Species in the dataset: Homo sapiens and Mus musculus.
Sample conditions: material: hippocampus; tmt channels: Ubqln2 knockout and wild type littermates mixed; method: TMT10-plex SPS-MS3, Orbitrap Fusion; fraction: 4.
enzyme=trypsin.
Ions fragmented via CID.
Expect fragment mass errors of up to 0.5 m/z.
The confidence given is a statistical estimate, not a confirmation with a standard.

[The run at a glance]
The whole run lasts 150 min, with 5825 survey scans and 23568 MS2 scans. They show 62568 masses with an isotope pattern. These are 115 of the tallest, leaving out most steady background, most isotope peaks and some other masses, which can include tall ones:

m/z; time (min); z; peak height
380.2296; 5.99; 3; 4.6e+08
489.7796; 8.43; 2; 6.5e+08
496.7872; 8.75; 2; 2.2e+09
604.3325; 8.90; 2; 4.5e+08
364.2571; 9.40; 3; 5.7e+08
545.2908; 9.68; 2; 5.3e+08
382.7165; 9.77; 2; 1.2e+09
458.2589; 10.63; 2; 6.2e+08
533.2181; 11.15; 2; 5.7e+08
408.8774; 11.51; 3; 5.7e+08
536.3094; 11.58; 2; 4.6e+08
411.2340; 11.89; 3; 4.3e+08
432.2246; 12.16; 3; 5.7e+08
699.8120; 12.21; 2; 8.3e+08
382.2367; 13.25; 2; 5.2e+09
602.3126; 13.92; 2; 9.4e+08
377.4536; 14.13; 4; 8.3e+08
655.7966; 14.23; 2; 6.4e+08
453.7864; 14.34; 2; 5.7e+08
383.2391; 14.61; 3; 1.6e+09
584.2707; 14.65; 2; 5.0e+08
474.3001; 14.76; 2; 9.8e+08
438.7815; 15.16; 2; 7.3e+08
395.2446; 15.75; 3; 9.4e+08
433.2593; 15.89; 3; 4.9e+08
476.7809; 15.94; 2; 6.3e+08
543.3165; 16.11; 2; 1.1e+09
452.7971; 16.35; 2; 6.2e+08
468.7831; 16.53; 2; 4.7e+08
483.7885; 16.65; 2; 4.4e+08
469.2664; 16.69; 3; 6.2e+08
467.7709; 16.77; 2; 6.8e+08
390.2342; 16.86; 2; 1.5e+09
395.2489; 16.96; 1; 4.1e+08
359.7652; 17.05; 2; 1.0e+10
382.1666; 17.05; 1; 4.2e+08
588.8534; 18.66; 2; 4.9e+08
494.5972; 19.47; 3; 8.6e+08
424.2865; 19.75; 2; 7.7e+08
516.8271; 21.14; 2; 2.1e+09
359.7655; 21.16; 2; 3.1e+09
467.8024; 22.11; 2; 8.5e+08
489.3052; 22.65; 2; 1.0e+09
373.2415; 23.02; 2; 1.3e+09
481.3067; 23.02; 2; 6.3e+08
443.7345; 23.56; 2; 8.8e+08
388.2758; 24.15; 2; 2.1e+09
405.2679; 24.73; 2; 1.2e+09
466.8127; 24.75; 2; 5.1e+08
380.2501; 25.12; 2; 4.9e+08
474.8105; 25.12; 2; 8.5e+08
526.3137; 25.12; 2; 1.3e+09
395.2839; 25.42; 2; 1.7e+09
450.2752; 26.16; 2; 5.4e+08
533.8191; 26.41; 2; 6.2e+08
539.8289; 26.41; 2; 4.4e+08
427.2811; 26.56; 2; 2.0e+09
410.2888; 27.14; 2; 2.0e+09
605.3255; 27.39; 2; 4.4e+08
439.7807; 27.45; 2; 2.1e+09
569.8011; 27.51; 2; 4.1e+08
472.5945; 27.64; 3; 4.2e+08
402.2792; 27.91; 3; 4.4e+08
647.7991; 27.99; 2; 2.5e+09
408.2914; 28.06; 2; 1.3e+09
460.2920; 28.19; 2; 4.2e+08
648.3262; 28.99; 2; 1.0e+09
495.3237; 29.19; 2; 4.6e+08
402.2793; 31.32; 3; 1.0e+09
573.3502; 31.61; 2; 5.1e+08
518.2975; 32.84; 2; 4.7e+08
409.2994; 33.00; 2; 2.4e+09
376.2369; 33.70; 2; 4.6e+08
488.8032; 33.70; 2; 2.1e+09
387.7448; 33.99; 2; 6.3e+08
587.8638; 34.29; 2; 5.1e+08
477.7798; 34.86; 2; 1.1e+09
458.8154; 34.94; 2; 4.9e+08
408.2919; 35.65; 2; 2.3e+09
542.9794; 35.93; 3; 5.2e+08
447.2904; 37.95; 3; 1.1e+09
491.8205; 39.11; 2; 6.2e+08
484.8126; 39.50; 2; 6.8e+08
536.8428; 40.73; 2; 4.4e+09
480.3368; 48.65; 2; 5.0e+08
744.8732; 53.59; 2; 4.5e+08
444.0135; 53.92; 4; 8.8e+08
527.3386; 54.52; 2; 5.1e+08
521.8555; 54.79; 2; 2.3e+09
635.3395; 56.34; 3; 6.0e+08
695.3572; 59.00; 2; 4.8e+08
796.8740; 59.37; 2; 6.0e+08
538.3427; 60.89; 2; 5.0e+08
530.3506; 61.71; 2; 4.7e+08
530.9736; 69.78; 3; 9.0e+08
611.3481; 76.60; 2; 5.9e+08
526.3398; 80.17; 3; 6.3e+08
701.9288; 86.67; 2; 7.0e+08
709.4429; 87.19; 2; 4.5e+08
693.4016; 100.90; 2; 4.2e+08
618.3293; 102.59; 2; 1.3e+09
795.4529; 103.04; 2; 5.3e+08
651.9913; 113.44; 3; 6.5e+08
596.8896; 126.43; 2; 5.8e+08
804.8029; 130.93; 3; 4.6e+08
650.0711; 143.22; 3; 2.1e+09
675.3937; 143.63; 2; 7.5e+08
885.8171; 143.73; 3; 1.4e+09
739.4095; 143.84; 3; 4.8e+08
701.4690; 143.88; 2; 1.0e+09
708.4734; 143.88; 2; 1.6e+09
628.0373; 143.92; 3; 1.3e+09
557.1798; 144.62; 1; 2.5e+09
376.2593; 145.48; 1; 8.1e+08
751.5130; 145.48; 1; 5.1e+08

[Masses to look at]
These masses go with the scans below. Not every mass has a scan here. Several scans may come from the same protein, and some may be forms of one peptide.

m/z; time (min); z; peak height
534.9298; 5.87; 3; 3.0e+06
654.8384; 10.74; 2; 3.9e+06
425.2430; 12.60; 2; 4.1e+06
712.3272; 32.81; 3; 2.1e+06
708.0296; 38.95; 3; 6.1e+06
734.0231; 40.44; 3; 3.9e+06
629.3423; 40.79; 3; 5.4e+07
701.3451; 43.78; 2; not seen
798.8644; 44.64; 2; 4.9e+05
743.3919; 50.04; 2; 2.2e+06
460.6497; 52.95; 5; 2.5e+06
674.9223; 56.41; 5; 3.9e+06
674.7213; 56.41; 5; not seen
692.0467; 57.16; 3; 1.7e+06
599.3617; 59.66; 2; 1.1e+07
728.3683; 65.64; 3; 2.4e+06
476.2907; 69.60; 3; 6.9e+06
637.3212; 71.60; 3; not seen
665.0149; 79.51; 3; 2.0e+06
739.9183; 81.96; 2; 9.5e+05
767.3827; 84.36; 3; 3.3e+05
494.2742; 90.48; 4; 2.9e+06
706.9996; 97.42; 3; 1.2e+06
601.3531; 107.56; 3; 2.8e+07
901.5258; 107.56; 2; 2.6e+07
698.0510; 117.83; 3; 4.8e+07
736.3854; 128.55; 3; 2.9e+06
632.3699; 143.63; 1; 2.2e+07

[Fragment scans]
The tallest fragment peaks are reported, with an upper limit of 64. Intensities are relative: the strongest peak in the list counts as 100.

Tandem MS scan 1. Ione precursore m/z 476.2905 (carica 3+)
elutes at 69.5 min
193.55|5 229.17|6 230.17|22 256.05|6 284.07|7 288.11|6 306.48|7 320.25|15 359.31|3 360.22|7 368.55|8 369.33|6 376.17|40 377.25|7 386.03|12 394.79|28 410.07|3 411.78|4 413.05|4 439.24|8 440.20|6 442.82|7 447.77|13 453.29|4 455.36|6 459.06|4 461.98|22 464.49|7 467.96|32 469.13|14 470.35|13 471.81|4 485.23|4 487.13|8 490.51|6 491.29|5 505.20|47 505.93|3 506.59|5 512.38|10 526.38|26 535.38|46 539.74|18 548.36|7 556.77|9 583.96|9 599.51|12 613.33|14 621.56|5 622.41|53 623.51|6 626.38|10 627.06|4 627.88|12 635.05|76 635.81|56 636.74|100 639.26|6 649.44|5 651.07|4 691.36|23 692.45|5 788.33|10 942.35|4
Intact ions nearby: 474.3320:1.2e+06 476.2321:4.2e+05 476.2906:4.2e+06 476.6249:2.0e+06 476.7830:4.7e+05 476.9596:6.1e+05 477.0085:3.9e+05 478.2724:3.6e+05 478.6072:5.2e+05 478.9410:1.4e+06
Likeliest peptide: [+229.1629]-RVPGPWEK[+229.1629] (confidence 0.99)
From: Serine/threonine-protein kinase LMTK3 (Lmtk3, Q5XJV6)
What each peak is: y_1 376.17, y_2 505.20, y_3 691.36, y_4 788.33, y_4²⁺ 394.79, y_6 942.35, y_6²⁺ 471.81, b_1²⁺ 193.55, b_2 485.23, b_4 639.26, b_4²⁺ 320.25, b_6²⁺ 461.98, b_7²⁺ 526.38, y_7-H2O²⁺ 512.38, y_1 13C 377.25, y_3 13C 692.45

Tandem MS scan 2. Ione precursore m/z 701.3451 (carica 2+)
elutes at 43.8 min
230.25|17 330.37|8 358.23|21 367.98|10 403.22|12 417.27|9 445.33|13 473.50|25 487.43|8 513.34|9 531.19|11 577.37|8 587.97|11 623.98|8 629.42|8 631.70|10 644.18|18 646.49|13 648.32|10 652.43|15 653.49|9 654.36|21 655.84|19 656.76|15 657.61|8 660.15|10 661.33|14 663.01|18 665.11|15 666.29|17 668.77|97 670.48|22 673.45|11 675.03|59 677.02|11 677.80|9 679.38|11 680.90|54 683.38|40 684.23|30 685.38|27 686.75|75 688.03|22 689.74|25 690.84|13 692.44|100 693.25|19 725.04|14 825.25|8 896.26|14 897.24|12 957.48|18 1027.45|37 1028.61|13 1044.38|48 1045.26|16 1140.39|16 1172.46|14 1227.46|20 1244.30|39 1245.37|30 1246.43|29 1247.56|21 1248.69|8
Likeliest peptide: [+229.1629]-QSGYC[+57.0215]AMISR (confidence 0.99)
From: Complex I intermediate-associated protein 30, mitochondrial (Ndufaf1, Q9CWX2)
What each peak is: y_5 577.37, y_8 957.48, y_9 1044.38, b_1 358.23, b_2 445.33, b_4 665.11, b_5 825.25, b_6 896.26, b_7 1027.45, b_8 1140.39, b_9 1227.46, b_4-NH3 648.32, a_1 330.37, a_2 417.27, precursor-H2O²⁺ 692.44, b_7 13C 1028.61, y_9 13C 1045.26

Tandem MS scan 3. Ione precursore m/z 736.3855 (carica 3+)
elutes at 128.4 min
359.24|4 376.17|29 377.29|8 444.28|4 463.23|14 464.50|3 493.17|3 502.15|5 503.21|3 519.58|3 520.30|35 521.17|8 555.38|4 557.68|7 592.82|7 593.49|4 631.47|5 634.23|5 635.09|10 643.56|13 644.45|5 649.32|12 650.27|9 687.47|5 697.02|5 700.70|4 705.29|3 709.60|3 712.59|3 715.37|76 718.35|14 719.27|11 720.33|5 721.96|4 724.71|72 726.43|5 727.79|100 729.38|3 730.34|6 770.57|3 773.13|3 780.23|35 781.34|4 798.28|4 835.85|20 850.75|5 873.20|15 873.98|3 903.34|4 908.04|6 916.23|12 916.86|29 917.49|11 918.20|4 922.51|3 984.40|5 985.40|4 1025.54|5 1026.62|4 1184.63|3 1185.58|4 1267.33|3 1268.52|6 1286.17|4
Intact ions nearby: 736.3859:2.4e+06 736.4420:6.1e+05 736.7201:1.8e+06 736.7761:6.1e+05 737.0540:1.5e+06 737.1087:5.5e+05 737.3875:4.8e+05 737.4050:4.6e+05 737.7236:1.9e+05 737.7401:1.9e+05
Likeliest peptide: [+229.1629]-EPVAATWEATWSEGSK[+229.1629] (confidence 0.99)
From: LIM domain only 7 (Lmo7, A0AAQ4VMW3)
What each peak is: y_1 376.17, y_2 463.23, y_3 520.30, y_4 649.32, y_6 922.51, y_10²⁺ 705.29, b_3 555.38, b_6 798.28, b_7 984.40, b_9 1184.63, b_9²⁺ 592.82, b_10²⁺ 643.56, b_12²⁺ 780.23, b_14²⁺ 873.20, b_15²⁺ 916.86, y_5-H2O 718.35, b_11-H2O²⁺ 727.79, b_13-H2O²⁺ or b_13-NH3²⁺ 835.85, y_1 13C 377.29, y_3 13C 521.17, b_7 13C 985.40

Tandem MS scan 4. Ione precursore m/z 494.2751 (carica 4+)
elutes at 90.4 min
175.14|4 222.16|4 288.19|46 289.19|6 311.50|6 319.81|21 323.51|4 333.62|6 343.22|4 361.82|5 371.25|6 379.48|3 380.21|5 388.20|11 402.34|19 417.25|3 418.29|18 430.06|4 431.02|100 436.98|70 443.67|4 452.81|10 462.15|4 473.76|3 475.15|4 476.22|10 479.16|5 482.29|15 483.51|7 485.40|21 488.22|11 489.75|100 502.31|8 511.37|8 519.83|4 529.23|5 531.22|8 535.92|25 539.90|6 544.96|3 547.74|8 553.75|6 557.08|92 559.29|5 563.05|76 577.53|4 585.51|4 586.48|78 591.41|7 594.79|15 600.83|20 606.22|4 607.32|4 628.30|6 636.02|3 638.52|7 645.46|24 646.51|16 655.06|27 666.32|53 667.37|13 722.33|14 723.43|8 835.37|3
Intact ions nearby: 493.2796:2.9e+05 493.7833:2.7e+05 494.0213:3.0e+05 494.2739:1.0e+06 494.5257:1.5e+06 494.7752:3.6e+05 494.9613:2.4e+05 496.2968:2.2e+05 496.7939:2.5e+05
Likeliest peptide: no reliable match

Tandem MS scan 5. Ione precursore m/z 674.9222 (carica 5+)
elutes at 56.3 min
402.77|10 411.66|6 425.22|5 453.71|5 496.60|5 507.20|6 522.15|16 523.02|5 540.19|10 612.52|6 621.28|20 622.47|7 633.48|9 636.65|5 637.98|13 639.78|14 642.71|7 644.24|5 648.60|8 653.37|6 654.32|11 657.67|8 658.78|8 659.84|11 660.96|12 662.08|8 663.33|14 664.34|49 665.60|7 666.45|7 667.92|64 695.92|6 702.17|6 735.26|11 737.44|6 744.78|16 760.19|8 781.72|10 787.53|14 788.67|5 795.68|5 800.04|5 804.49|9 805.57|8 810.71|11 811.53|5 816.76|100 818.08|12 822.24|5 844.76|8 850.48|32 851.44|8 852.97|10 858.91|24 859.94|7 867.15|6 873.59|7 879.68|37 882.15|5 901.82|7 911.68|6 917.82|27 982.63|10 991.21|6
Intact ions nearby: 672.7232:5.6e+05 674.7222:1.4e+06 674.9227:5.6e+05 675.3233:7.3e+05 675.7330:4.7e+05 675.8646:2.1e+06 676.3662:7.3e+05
Likeliest peptide: [+229.1629]-EYVNSTSEESHDEDEIRPVQQQDLHR via the M+1 peak (confidence 0.80)
From: Outer mitochondrial transmembrane helix translocase (Atad1, Q9D5T0), if the peptide is right
What each peak is: y_3 425.22, y_4 540.19, y_19³⁺ 787.53, b_2 522.15, b_3 621.28, b_4 735.26, b_5 822.24, b_12²⁺ 804.49, b_20³⁺ 858.91, b_2 13C 523.02, b_3 13C 622.47

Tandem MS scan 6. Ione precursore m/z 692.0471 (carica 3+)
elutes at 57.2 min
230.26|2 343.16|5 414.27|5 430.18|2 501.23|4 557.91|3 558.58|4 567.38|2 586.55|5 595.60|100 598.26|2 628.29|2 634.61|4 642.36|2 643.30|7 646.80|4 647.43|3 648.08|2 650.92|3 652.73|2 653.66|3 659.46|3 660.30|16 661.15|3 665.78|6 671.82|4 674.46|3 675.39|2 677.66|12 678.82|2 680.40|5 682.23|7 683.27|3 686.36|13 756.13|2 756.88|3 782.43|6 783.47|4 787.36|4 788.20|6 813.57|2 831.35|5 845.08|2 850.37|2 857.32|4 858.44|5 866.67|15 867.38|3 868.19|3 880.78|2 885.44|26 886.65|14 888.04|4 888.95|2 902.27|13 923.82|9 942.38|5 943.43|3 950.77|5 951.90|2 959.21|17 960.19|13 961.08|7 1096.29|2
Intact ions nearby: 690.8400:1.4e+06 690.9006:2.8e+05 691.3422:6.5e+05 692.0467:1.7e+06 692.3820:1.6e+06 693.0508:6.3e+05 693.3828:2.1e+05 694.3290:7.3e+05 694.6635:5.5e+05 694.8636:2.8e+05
Likeliest peptide: [+229.1629]-LASPSAEGPPRPSPGTAPR (confidence 0.99)
From: Target of Myb1 membrane trafficking protein (Tom1, O88746)
What each peak is: y_8 782.43, y_12²⁺ 595.60, y_13²⁺ 660.30, b_2 414.27, b_7 885.44, b_8 942.38, b_11²⁺ 646.80, b_17²⁺ 902.27, b_16²⁺ or y_18²⁺ 866.67, y_8 13C 783.47, b_8 13C 943.43

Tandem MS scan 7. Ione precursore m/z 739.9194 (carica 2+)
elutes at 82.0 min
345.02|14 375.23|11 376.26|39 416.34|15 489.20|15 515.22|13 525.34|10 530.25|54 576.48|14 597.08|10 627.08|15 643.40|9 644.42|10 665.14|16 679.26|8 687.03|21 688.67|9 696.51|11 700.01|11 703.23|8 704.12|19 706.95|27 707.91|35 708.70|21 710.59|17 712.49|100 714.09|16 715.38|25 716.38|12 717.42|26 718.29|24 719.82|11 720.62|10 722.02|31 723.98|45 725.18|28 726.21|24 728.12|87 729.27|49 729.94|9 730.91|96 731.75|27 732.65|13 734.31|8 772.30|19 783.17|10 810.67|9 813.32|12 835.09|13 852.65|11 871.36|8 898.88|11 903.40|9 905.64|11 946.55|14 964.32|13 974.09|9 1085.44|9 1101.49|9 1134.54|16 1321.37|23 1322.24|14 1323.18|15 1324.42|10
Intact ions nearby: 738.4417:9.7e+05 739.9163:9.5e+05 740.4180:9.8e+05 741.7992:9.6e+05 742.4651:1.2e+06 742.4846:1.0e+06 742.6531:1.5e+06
Likeliest peptide: [+229.1629]-DAVEQMSLK[+229.1629] (confidence 0.99)
From: A-kinase anchor protein 6 (AKAP6, Q13023, Homo sapiens)
What each peak is: y_1 376.26, y_2 489.20, y_3 576.48, y_6 964.32, y_8 1134.54, b_1 345.02, b_2 416.34, b_3 515.22, b_4 644.42, b_5 772.30, b_6 903.40, b_8-H2O 1085.44, precursor-H2O²⁺ 730.91

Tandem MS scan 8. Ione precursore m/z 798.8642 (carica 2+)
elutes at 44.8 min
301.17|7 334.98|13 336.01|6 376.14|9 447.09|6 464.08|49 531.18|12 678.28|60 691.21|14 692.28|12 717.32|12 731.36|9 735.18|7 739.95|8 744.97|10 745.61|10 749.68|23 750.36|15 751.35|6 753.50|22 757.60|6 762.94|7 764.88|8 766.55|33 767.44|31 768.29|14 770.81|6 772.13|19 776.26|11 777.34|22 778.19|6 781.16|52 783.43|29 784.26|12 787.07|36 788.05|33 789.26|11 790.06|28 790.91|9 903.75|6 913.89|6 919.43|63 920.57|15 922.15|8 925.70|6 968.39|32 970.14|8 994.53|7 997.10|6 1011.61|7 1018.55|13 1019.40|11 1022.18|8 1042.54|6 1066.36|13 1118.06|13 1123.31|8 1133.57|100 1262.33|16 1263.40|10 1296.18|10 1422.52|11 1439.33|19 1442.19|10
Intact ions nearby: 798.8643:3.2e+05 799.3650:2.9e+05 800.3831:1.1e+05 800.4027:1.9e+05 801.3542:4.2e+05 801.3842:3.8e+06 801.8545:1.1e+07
Likeliest peptide: [+229.1629]-ATEC[+57.0215]LDVDEC[+57.0215]R (confidence 0.99)
From: Latent-transforming growth factor beta-binding protein 4 (Ltbp4, Q8K4G1)
What each peak is: y_2 334.98, y_3 464.08, y_5 678.28, y_8 1066.36, b_1 301.17, b_3 531.18, b_4 691.21, b_6 919.43, b_7 1018.55, b_8 1133.57, b_9 1262.33, b_10 1422.52, y_3-NH3 447.09, y_6-NH3 or a_5 776.26, precursor-H2O²⁺ 790.06, b_6 13C 920.57, b_7 13C 1019.40, b_9 13C 1263.40

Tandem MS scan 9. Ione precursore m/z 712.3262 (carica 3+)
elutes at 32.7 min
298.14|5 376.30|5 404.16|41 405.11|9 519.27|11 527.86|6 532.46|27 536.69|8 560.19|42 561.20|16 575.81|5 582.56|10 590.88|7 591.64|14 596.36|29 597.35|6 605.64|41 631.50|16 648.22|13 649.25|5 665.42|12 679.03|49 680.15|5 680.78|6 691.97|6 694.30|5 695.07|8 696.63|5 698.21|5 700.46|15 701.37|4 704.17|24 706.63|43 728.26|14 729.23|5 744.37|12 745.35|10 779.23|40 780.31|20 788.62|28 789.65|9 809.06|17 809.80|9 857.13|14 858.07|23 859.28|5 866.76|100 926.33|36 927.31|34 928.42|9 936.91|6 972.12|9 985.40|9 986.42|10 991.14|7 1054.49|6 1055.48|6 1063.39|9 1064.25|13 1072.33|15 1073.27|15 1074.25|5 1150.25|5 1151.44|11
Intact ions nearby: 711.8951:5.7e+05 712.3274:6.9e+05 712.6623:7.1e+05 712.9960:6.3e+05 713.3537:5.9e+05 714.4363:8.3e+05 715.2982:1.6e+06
Likeliest peptide: [+229.1629]-GSGEPAEQSHFMEDGTAR (confidence 0.99)
From: Caskin-1 (Caskin1, Q6P9K8)
What each peak is: y_4 404.16, y_5 519.27, y_6 648.22, y_7 779.23, y_8 926.33, y_9 1063.39, y_9²⁺ 532.46, y_10²⁺ 575.81, y_12²⁺ 704.17, y_14²⁺ 788.62, b_4 560.19, b_6 728.26, b_8 985.40, b_9 1072.33, b_9²⁺ 536.69, b_10²⁺ 605.64, b_11²⁺ 679.03, b_12²⁺ 744.37, b_13²⁺ 809.06, b_14²⁺ 866.76, b_9-H2O 1054.49, b_9-NH3 1055.48, b_9-H2O²⁺ 527.86, b_10-H2O²⁺ 596.36, precursor-H2O³⁺ 706.63, y_4 13C 405.11, b_4 13C 561.20, y_6 13C 649.25, b_6 13C 729.23, y_7 13C 780.31

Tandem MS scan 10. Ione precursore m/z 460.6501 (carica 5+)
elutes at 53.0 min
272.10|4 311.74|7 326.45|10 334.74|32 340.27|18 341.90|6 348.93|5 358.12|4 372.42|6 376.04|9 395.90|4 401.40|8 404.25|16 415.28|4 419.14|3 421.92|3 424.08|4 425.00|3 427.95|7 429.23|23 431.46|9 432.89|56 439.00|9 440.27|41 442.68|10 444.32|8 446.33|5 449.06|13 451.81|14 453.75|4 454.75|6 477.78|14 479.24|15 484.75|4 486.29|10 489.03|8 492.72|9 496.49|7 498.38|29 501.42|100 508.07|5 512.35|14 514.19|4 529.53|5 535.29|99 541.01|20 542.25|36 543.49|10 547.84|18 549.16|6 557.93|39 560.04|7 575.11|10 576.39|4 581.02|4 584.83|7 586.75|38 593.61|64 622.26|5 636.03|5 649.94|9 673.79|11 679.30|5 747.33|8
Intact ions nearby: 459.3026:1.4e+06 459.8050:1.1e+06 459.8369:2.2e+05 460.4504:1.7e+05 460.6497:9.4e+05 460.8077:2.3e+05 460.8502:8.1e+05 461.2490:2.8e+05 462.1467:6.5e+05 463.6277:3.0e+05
Likeliest peptide: [+229.1629]-QALHQFC[+57.0215]ALHNQPPRPR (confidence 0.99)
From: Ubiquitin-like modifier-activating enzyme 1 (Uba1, Q02053)
What each peak is: y_2 272.10, y_5 622.26, y_7²⁺ 432.89, y_8²⁺ 501.42, y_8³⁺ 334.74, y_11²⁺ 673.79, y_12²⁺ 747.33, y_12³⁺ 498.38, y_14³⁺ 586.75, b_1 358.12, b_2 429.23, b_3 542.25, b_4 679.30, b_4²⁺ 340.27, b_5²⁺ 404.25, b_6²⁺ 477.78, b_9²⁺ 649.94, y_9²⁺ or b_7²⁺ 557.93, y_10²⁺ or b_8²⁺ 593.61

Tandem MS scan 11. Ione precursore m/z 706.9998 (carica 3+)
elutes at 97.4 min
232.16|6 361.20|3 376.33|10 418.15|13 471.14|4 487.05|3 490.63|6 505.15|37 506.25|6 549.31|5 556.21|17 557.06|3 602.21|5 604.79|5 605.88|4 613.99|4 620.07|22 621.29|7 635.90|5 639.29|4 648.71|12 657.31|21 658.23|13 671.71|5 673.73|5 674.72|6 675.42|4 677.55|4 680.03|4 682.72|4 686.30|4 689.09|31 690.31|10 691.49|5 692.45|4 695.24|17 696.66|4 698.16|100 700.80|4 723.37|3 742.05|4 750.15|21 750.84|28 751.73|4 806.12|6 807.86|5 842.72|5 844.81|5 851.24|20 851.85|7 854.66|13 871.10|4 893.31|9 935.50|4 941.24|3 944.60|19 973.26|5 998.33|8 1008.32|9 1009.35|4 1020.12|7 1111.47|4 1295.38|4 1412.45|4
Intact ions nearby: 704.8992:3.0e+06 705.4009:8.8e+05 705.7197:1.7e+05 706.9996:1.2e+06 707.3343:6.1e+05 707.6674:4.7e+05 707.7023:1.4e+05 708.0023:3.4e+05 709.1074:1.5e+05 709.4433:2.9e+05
Likeliest peptide: [+229.1629]-ATFSSMSGLDSVSDSGEGR (confidence 0.99)
From: LIM domain only 7 (Lmo7, A0AAQ4VMW3)
What each peak is: y_2 232.16, y_3 361.20, y_4 418.15, y_5 505.15, y_6 620.07, y_9 893.31, y_10 1008.32, b_3 549.31, b_5 723.37, b_7 941.24, b_8 998.33, b_9 1111.47, b_9²⁺ 556.21, b_11²⁺ 657.31, b_13²⁺ 750.84, b_14²⁺ 807.86, b_15²⁺ 851.24, b_17²⁺ 944.60, y_5-H2O 487.05, y_6-H2O 602.21, b_10-H2O²⁺ 604.79, a_5 695.24, b_11-H2O²⁺ or b_11-NH3²⁺ 648.71, y_5 13C 506.25, y_10 13C 1009.35

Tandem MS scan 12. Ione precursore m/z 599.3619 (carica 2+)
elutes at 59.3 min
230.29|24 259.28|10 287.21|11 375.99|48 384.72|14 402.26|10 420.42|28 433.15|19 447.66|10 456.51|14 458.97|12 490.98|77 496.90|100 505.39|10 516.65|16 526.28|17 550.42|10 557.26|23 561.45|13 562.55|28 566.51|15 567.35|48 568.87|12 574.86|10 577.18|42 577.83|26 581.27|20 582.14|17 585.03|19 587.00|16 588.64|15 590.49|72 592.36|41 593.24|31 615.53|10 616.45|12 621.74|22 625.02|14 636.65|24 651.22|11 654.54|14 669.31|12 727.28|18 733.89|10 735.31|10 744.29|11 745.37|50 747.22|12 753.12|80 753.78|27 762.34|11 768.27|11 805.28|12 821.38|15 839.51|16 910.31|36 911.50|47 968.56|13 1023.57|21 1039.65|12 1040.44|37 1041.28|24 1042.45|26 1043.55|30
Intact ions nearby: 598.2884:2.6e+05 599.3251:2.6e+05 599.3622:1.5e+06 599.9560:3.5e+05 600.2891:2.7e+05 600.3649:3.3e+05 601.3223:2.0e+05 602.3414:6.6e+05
Likeliest peptide: [+229.1629]-GPPTSVAALR (confidence 0.99)
From: Breakpoint cluster region protein (Bcr, Q6PAJ1)
What each peak is: y_6 616.45, y_9 911.50, y_9²⁺ 456.51, b_1 287.21, b_5 669.31, b_6 768.27, b_7 839.51, b_8 910.31, b_9 1023.57, b_7-H2O 821.38, a_1 259.28, precursor-H2O²⁺ 590.49

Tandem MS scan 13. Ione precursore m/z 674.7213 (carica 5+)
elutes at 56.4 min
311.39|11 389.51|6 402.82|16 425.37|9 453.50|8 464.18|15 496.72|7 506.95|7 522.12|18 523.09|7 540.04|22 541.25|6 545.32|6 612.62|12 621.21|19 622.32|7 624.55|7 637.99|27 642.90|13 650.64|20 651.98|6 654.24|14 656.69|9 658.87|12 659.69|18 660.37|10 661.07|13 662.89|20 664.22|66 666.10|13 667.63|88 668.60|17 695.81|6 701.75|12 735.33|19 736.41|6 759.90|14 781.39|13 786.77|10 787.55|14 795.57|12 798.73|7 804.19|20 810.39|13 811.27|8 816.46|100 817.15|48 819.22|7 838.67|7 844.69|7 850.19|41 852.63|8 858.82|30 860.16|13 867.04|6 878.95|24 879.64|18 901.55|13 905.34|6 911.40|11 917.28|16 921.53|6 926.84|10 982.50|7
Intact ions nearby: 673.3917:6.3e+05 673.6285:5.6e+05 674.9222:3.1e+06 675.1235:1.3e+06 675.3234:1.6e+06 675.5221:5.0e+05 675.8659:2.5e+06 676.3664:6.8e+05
Likeliest peptide: [+229.1629]-EYVNSTSEESHDEDEIRPVQQQDLHR (confidence 0.95)
From: Outer mitochondrial transmembrane helix translocase (Atad1, Q9D5T0)
What each peak is: y_4 540.04, y_12²⁺ 759.90, y_13²⁺ 817.15, y_13³⁺ 545.32, y_19³⁺ 787.55, y_20³⁺ 816.46, y_21³⁺ 850.19, b_2 522.12, b_3 621.21, b_4 735.33, b_6-H2O 905.34, b_12²⁺ or b_5-H2O 804.19, b_14-H2O²⁺ or y_23³⁺ 917.28, b_3 13C 622.32, b_4 13C 736.41

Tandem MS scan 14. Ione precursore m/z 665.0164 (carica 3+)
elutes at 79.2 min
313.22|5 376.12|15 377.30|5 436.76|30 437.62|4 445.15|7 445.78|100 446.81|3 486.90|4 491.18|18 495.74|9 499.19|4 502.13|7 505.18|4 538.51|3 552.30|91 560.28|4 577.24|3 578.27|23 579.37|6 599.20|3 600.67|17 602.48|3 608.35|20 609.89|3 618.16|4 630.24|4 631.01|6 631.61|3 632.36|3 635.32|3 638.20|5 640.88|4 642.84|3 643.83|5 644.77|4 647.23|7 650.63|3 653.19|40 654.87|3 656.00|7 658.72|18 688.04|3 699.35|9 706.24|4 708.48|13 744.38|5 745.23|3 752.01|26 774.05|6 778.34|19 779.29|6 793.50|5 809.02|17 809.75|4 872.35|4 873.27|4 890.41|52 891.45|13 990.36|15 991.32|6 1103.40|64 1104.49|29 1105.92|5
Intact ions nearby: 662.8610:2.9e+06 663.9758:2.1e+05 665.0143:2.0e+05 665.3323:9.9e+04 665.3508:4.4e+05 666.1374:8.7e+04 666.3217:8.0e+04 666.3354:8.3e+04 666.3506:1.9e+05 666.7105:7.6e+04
Likeliest peptide: [+229.1629]-LTSSC[+57.0215]PDLPSQSDK[+229.1629] (confidence 0.99)
From: Syntaxin-17 (Stx17, Q9D0I4)
What each peak is: y_1 376.12, y_2 491.18, y_3 578.27, y_4 706.24, y_6 890.41, y_6²⁺ 445.78, y_9²⁺ 608.35, b_5 778.34, b_7 990.36, b_7²⁺ 495.74, b_8 1103.40, b_8²⁺ 552.30, b_9²⁺ 600.67, b_11²⁺ 708.48, b_12²⁺ 752.01, y_6-H2O 872.35, b_11-H2O²⁺ 699.35, y_1 13C 377.30, y_3 13C 579.37, b_5 13C 779.29, y_6 13C 891.45, b_7 13C 991.32, b_8 13C 1104.49

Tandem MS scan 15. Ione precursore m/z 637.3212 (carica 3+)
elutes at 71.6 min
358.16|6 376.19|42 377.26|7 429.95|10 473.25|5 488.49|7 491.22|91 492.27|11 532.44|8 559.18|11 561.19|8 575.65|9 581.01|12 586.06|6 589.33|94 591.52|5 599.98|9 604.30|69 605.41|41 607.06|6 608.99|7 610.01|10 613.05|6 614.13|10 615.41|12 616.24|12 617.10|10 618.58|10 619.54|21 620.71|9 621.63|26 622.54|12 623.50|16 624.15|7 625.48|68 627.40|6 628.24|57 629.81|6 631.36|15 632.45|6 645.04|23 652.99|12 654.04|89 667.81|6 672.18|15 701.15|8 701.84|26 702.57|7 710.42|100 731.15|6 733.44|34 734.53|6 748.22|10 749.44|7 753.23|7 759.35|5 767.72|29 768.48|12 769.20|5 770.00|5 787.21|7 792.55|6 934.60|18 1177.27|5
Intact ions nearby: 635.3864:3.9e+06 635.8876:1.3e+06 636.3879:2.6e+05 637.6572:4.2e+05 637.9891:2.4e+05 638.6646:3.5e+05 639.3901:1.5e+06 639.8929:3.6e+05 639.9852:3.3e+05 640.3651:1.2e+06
Likeliest peptide: [+229.1629]-EAELDM[+15.9949]NEELDK[+229.1629] (confidence 0.99)
From: Platelet-activating factor acetylhydrolase IB subunit beta (Pafah1b1, P63005)
What each peak is: y_1 376.19, y_2 491.22, y_3 604.30, y_4 733.44, y_8²⁺ 619.54, b_3 559.18, b_4 672.18, b_5 787.21, b_8²⁺ 589.33, b_9²⁺ 654.04, b_10²⁺ 710.42, y_1-H2O 358.16, y_2-H2O 473.25, precursor-H2O³⁺ 631.36, y_1 13C 377.26, y_2 13C 492.27, y_4 13C 734.53

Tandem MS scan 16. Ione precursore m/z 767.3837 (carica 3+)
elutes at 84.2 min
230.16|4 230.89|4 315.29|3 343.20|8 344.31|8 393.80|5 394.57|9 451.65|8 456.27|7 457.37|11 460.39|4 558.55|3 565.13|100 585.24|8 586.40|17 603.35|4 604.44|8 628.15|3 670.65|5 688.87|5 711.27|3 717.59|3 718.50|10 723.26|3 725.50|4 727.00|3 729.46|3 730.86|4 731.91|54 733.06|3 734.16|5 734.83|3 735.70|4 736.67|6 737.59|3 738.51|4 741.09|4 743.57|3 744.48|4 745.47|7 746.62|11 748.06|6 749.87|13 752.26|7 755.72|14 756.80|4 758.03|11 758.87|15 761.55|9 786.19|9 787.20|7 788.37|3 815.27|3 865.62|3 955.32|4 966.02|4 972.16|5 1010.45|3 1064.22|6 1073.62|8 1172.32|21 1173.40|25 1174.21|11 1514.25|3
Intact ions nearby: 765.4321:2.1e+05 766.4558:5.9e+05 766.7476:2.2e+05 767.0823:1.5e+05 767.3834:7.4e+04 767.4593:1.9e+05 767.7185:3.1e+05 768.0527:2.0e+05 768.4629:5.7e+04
Likeliest peptide: [+229.1629]-QGQQDALSDPEDVLDRER (confidence 0.90)
From: Zinc finger RNA binding protein 2 (Zfr2, E9Q5M4)
What each peak is: y_6²⁺ 394.57, y_7²⁺ 451.65, y_9²⁺ 565.13, y_13²⁺ 758.03, y_14²⁺ 815.27, b_5 786.19, b_9 1172.32, b_9²⁺ or y_15³⁺ 586.40, precursor-H2O³⁺ 761.55

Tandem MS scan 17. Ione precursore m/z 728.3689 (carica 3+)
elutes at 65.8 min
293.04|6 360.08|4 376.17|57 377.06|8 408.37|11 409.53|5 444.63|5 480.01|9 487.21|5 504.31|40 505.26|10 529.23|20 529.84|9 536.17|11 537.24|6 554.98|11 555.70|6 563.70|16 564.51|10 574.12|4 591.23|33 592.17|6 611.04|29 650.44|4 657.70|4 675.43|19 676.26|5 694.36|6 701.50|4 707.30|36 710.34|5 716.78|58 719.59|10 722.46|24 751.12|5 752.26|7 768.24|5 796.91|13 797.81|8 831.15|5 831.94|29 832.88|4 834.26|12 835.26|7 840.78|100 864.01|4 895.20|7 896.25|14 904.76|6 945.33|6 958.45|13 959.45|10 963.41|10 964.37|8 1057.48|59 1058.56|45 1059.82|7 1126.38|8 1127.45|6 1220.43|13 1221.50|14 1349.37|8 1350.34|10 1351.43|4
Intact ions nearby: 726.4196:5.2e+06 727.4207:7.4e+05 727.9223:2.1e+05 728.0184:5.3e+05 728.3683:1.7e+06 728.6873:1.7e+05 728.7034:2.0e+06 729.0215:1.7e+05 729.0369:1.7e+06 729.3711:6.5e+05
Likeliest peptide: [+229.1629]-GQLEDDAVYEDQSQK[+229.1629] (confidence 0.99)
From: LIM domain only 7 (Lmo7, A0AAQ4VMW3)
What each peak is: y_1 376.17, y_2 504.31, y_3 591.23, y_4²⁺ 360.08, y_5 834.26, y_6 963.41, y_7 1126.38, y_7²⁺ 563.70, b_7 958.45, b_7²⁺ 480.01, b_8 1057.48, b_8²⁺ 529.23, b_9 1220.43, b_9²⁺ 611.04, b_10 1349.37, b_10²⁺ 675.43, b_12²⁺ 796.91, b_13²⁺ 840.78, y_2-NH3 487.21, y_6-H2O 945.33, precursor-H2O³⁺ 722.46, y_1 13C 377.06, y_2 13C 505.26, y_3 13C 592.17, y_5 13C 835.26, y_6 13C 964.37, b_8 13C 1058.56, y_7 13C 1127.45

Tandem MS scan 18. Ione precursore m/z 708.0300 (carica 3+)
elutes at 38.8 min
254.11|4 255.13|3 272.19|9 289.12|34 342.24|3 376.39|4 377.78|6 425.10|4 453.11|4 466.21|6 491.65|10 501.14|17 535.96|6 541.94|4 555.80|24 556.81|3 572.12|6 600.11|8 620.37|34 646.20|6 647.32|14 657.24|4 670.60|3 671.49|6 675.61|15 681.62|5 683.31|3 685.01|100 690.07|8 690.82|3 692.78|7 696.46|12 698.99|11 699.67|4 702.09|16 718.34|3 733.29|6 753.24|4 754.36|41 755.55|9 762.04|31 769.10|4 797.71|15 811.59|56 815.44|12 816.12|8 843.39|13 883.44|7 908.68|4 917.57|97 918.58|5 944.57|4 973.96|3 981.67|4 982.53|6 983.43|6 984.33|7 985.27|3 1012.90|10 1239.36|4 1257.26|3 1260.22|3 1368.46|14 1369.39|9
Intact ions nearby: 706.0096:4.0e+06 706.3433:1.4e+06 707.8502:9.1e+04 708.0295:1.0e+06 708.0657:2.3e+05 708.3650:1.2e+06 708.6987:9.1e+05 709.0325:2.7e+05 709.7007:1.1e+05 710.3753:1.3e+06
Likeliest peptide: [+229.1629]-ARPEVAQEEEPGVPDNR (confidence 0.99)
From: Serine/threonine-protein kinase LMTK3 (Lmtk3, Q5XJV6)
What each peak is: y_2 289.12, y_4 501.14, y_5 600.11, y_6 657.24, y_7 754.36, y_7²⁺ 377.78, y_8 883.44, b_4 683.31, b_4²⁺ 342.24, b_7 981.67, b_7²⁺ 491.65, b_8²⁺ 555.80, b_9²⁺ 620.37, b_10 1368.46, b_10²⁺ 685.01, b_11²⁺ 733.29, b_12²⁺ 762.04, b_13²⁺ 811.59, b_15²⁺ 917.57, y_2-NH3 272.19, precursor-H2O³⁺ 702.09, y_7 13C 755.55, b_10 13C 1369.39

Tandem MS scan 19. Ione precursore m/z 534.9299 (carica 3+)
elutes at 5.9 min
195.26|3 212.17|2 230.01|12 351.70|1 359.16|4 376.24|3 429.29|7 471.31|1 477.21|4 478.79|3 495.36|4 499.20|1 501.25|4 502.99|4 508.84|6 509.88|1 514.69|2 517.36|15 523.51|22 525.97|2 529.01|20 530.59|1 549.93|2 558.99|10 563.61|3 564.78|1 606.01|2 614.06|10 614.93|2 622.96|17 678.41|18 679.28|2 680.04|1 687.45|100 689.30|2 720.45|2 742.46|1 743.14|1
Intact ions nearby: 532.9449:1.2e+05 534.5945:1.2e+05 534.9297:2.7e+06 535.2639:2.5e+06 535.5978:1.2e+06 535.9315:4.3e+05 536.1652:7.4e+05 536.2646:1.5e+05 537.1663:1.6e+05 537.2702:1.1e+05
Likeliest peptide: TQEQC[+57.0215]VHNETK[+229.1629] (confidence 0.99)
From: Dynamin-like GTPase OPA1, mitochondrial (Opa1, P58281)
What each peak is: y_1 376.24, y_2 477.21, y_4 720.45, y_5²⁺ 429.29, y_6²⁺ 478.79, y_7²⁺ 558.99, y_8²⁺ 622.96, y_9²⁺ 687.45, b_2 230.01, b_3 359.16, b_9²⁺ 563.61, y_9-H2O²⁺ 678.41, b_10²⁺ or y_8-H2O²⁺ 614.06, precursor-H2O³⁺ 529.01

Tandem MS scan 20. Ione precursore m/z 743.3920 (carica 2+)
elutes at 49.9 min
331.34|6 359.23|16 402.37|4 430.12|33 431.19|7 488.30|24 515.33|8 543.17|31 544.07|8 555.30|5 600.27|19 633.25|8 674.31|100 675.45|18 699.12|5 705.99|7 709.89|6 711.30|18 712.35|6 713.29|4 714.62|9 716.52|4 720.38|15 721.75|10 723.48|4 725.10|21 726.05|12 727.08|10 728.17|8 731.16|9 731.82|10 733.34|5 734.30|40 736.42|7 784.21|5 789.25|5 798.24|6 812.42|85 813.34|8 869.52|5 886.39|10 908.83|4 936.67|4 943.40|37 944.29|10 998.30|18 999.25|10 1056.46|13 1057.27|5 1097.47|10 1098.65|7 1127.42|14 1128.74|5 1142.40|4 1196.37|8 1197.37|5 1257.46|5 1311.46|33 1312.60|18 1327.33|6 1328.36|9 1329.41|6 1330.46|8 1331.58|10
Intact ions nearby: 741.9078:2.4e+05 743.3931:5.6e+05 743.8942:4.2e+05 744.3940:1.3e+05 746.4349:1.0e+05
Likeliest peptide: [+229.1629]-EAIGPDGEVVN[+0.9840]R (confidence 0.95)
From: Caskin-1 (Caskin1, Q6P9K8)
What each peak is: y_4 488.30, y_6 674.31, y_7 789.25, y_8 886.39, y_9 943.40, y_10 1056.46, y_11 1127.42, b_1 359.23, b_2 430.12, b_3 543.17, b_4 600.27, b_6 812.42, b_7 869.52, b_8 998.30, b_9 1097.47, b_10 1196.37, b_11 1311.46, a_1 331.34, a_2 402.37, a_3 515.33, precursor-H2O²⁺ 734.30, b_2 13C 431.19, b_3 13C 544.07, y_6 13C 675.45, b_6 13C 813.34, y_9 13C 944.29, b_8 13C 999.25, y_10 13C 1057.27, b_9 13C 1098.65, b_10 13C 1197.37, b_11 13C 1312.60

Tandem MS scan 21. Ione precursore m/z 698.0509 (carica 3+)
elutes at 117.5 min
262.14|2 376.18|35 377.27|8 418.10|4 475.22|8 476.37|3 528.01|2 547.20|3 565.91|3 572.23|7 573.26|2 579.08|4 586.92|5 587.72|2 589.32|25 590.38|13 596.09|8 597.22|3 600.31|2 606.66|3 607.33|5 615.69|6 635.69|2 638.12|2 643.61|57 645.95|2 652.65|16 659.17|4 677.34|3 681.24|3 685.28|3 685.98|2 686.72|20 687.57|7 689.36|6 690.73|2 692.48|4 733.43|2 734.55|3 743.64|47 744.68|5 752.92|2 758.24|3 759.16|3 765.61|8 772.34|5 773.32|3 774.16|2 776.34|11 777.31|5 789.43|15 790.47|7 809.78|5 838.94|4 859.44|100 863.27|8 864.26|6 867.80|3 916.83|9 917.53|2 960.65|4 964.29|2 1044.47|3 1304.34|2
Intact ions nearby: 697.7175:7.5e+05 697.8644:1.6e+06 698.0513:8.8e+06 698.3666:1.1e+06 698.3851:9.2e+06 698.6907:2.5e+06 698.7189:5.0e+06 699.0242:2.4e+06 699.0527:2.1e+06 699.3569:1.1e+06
Likeliest peptide: [+229.1629]-EGC[+57.0215]TVSPETISLNVK[+229.1629] (confidence 0.99)
From: Dynamin-like GTPase OPA1, mitochondrial (Opa1, P58281)
What each peak is: y_1 376.18, y_2 475.22, y_3 589.32, y_5 789.43, y_13²⁺ 838.94, b_4 677.34, b_5 776.34, b_6 863.27, b_10²⁺ 652.65, b_10-H2O²⁺ 643.61, b_11-H2O²⁺ 686.72, b_12-H2O²⁺ 743.64, y_1 13C 377.27, y_2 13C 476.37, y_3 13C 590.38, b_5 13C 777.31, y_5 13C 790.47

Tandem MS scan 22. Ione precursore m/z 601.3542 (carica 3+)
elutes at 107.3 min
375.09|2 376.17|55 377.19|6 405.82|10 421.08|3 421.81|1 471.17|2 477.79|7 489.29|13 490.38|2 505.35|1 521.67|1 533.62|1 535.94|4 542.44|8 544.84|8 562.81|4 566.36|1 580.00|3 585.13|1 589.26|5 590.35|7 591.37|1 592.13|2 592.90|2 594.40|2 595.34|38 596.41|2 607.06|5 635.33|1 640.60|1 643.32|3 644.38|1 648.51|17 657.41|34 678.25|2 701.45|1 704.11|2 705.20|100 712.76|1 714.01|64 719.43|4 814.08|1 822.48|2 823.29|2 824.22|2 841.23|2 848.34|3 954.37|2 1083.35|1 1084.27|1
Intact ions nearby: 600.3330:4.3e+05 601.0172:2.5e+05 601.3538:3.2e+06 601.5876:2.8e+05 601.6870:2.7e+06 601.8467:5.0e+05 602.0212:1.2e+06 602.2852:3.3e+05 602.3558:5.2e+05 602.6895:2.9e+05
Likeliest peptide: [+229.1629]-QIQNQLEETLK[+229.1629] (confidence 0.99)
From: BAR/IMD domain-containing adapter protein 2 (Baiap2, Q8BKX1)
What each peak is: y_1 376.17, y_2 489.29, y_3 590.35, y_4 719.43, y_5 848.34, b_2 471.17, b_5²⁺ 421.08, b_6 954.37, b_6²⁺ 477.79, b_7²⁺ 542.44, b_9²⁺ 657.41, b_10²⁺ 714.01, b_9-H2O²⁺ 648.51, precursor-H2O³⁺ 595.34, y_1 13C 377.19, y_2 13C 490.38, y_3 13C 591.37

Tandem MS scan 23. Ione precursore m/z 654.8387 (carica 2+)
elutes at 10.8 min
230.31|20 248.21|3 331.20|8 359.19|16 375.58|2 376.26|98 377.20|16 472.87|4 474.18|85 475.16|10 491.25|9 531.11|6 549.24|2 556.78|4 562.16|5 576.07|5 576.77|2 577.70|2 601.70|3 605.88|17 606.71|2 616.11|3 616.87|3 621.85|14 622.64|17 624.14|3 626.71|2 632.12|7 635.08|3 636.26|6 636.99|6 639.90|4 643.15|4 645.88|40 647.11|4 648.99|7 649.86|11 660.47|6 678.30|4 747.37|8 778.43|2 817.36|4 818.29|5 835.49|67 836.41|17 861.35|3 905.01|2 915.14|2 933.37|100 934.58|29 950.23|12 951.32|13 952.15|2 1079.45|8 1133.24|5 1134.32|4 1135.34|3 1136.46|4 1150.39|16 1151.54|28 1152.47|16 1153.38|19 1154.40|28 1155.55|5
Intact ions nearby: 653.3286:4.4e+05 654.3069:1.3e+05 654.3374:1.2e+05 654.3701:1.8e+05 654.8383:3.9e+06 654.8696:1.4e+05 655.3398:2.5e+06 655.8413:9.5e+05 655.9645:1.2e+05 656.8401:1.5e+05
Likeliest peptide: [+229.1629]-EDGESADK[+229.1629] (confidence 0.99)
From: Breakpoint cluster region protein (Bcr, Q6PAJ1)
What each peak is: y_1 376.26, y_2 491.25, y_5 778.43, y_6 835.49, b_1 359.19, b_2 474.18, b_3 531.11, b_5 747.37, b_7 933.37, y_6-H2O 817.36, a_1 331.20, precursor-H2O²⁺ 645.88, y_1 13C 377.20, b_2 13C 475.16, y_6 13C 836.41

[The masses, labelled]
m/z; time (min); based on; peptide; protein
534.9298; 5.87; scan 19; TQEQC[+57.0215]VHNETK[+229.1629]; Opa1
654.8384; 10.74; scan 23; [+229.1629]-EDGESADK[+229.1629]; Bcr
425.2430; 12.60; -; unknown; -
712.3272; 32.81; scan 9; [+229.1629]-GSGEPAEQSHFMEDGTAR; Caskin1
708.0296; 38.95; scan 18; [+229.1629]-ARPEVAQEEEPGVPDNR; Lmtk3
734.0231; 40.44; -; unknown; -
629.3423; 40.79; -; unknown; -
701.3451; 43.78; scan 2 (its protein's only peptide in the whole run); [+229.1629]-QSGYC[+57.0215]AMISR; Ndufaf1 (rests on one peptide)
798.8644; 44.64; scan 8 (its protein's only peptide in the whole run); [+229.1629]-ATEC[+57.0215]LDVDEC[+57.0215]R; Ltbp4 (rests on one peptide)
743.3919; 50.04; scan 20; [+229.1629]-EAIGPDGEVVN[+0.9840]R; Caskin1
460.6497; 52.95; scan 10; [+229.1629]-QALHQFC[+57.0215]ALHNQPPRPR; Uba1
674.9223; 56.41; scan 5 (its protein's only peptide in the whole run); [+229.1629]-EYVNSTSEESHDEDEIRPVQQQDLHR via the M+1 peak (uncertain); Atad1, if the peptide is right (rests on one peptide)
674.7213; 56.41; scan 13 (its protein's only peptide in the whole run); [+229.1629]-EYVNSTSEESHDEDEIRPVQQQDLHR; Atad1 (rests on one peptide)
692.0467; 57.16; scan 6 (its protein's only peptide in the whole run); [+229.1629]-LASPSAEGPPRPSPGTAPR; Tom1 (rests on one peptide)
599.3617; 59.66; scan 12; [+229.1629]-GPPTSVAALR; Bcr
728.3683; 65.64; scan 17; [+229.1629]-GQLEDDAVYEDQSQK[+229.1629]; Lmo7
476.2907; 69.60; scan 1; [+229.1629]-RVPGPWEK[+229.1629]; Lmtk3
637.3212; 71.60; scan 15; [+229.1629]-EAELDM[+15.9949]NEELDK[+229.1629]; Pafah1b1
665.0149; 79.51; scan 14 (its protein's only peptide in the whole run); [+229.1629]-LTSSC[+57.0215]PDLPSQSDK[+229.1629]; Stx17 (rests on one peptide)
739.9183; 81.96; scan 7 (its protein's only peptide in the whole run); [+229.1629]-DAVEQMSLK[+229.1629]; AKAP6 (rests on one peptide)
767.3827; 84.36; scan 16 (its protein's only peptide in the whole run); [+229.1629]-QGQQDALSDPEDVLDRER; Zfr2 (rests on one peptide)
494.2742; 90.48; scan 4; unknown; -
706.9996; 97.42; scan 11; [+229.1629]-ATFSSMSGLDSVSDSGEGR; Lmo7
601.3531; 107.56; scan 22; [+229.1629]-QIQNQLEETLK[+229.1629]; Baiap2
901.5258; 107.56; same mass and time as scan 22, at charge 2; [+229.1629]-QIQNQLEETLK[+229.1629]; Baiap2
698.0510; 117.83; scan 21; [+229.1629]-EGC[+57.0215]TVSPETISLNVK[+229.1629]; Opa1
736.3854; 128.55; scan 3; [+229.1629]-EPVAATWEATWSEGSK[+229.1629]; Lmo7
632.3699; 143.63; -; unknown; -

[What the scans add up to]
- Scans 1 and 18: 2 peptides of Serine/threonine-protein kinase LMTK3 (Lmtk3, Q5XJV6). These scans cover residues 1006-1013 and 1139-1155 of its 1424 residues.
- Scans 3, 11 and 17: 3 peptides of LIM domain only 7 (Lmo7, A0AAQ4VMW3). These scans cover residues 1000-1018, 1301-1316 and 1331-1345 of its 1713 residues.
- Scans 9 and 20: 2 peptides of Caskin-1 (Caskin1, Q6P9K8). These scans cover residues 1053-1064 and 1082-1099 of its 1431 residues.
- Scans 12 and 23: 2 peptides of Breakpoint cluster region protein (Bcr, Q6PAJ1). These scans cover residues 146-155 and 988-995 of its 1270 residues.
- Scans 19 and 21: 2 peptides of Dynamin-like GTPase OPA1, mitochondrial (Opa1, P58281). These scans cover residues 373-387 and 782-792 of its 960 residues.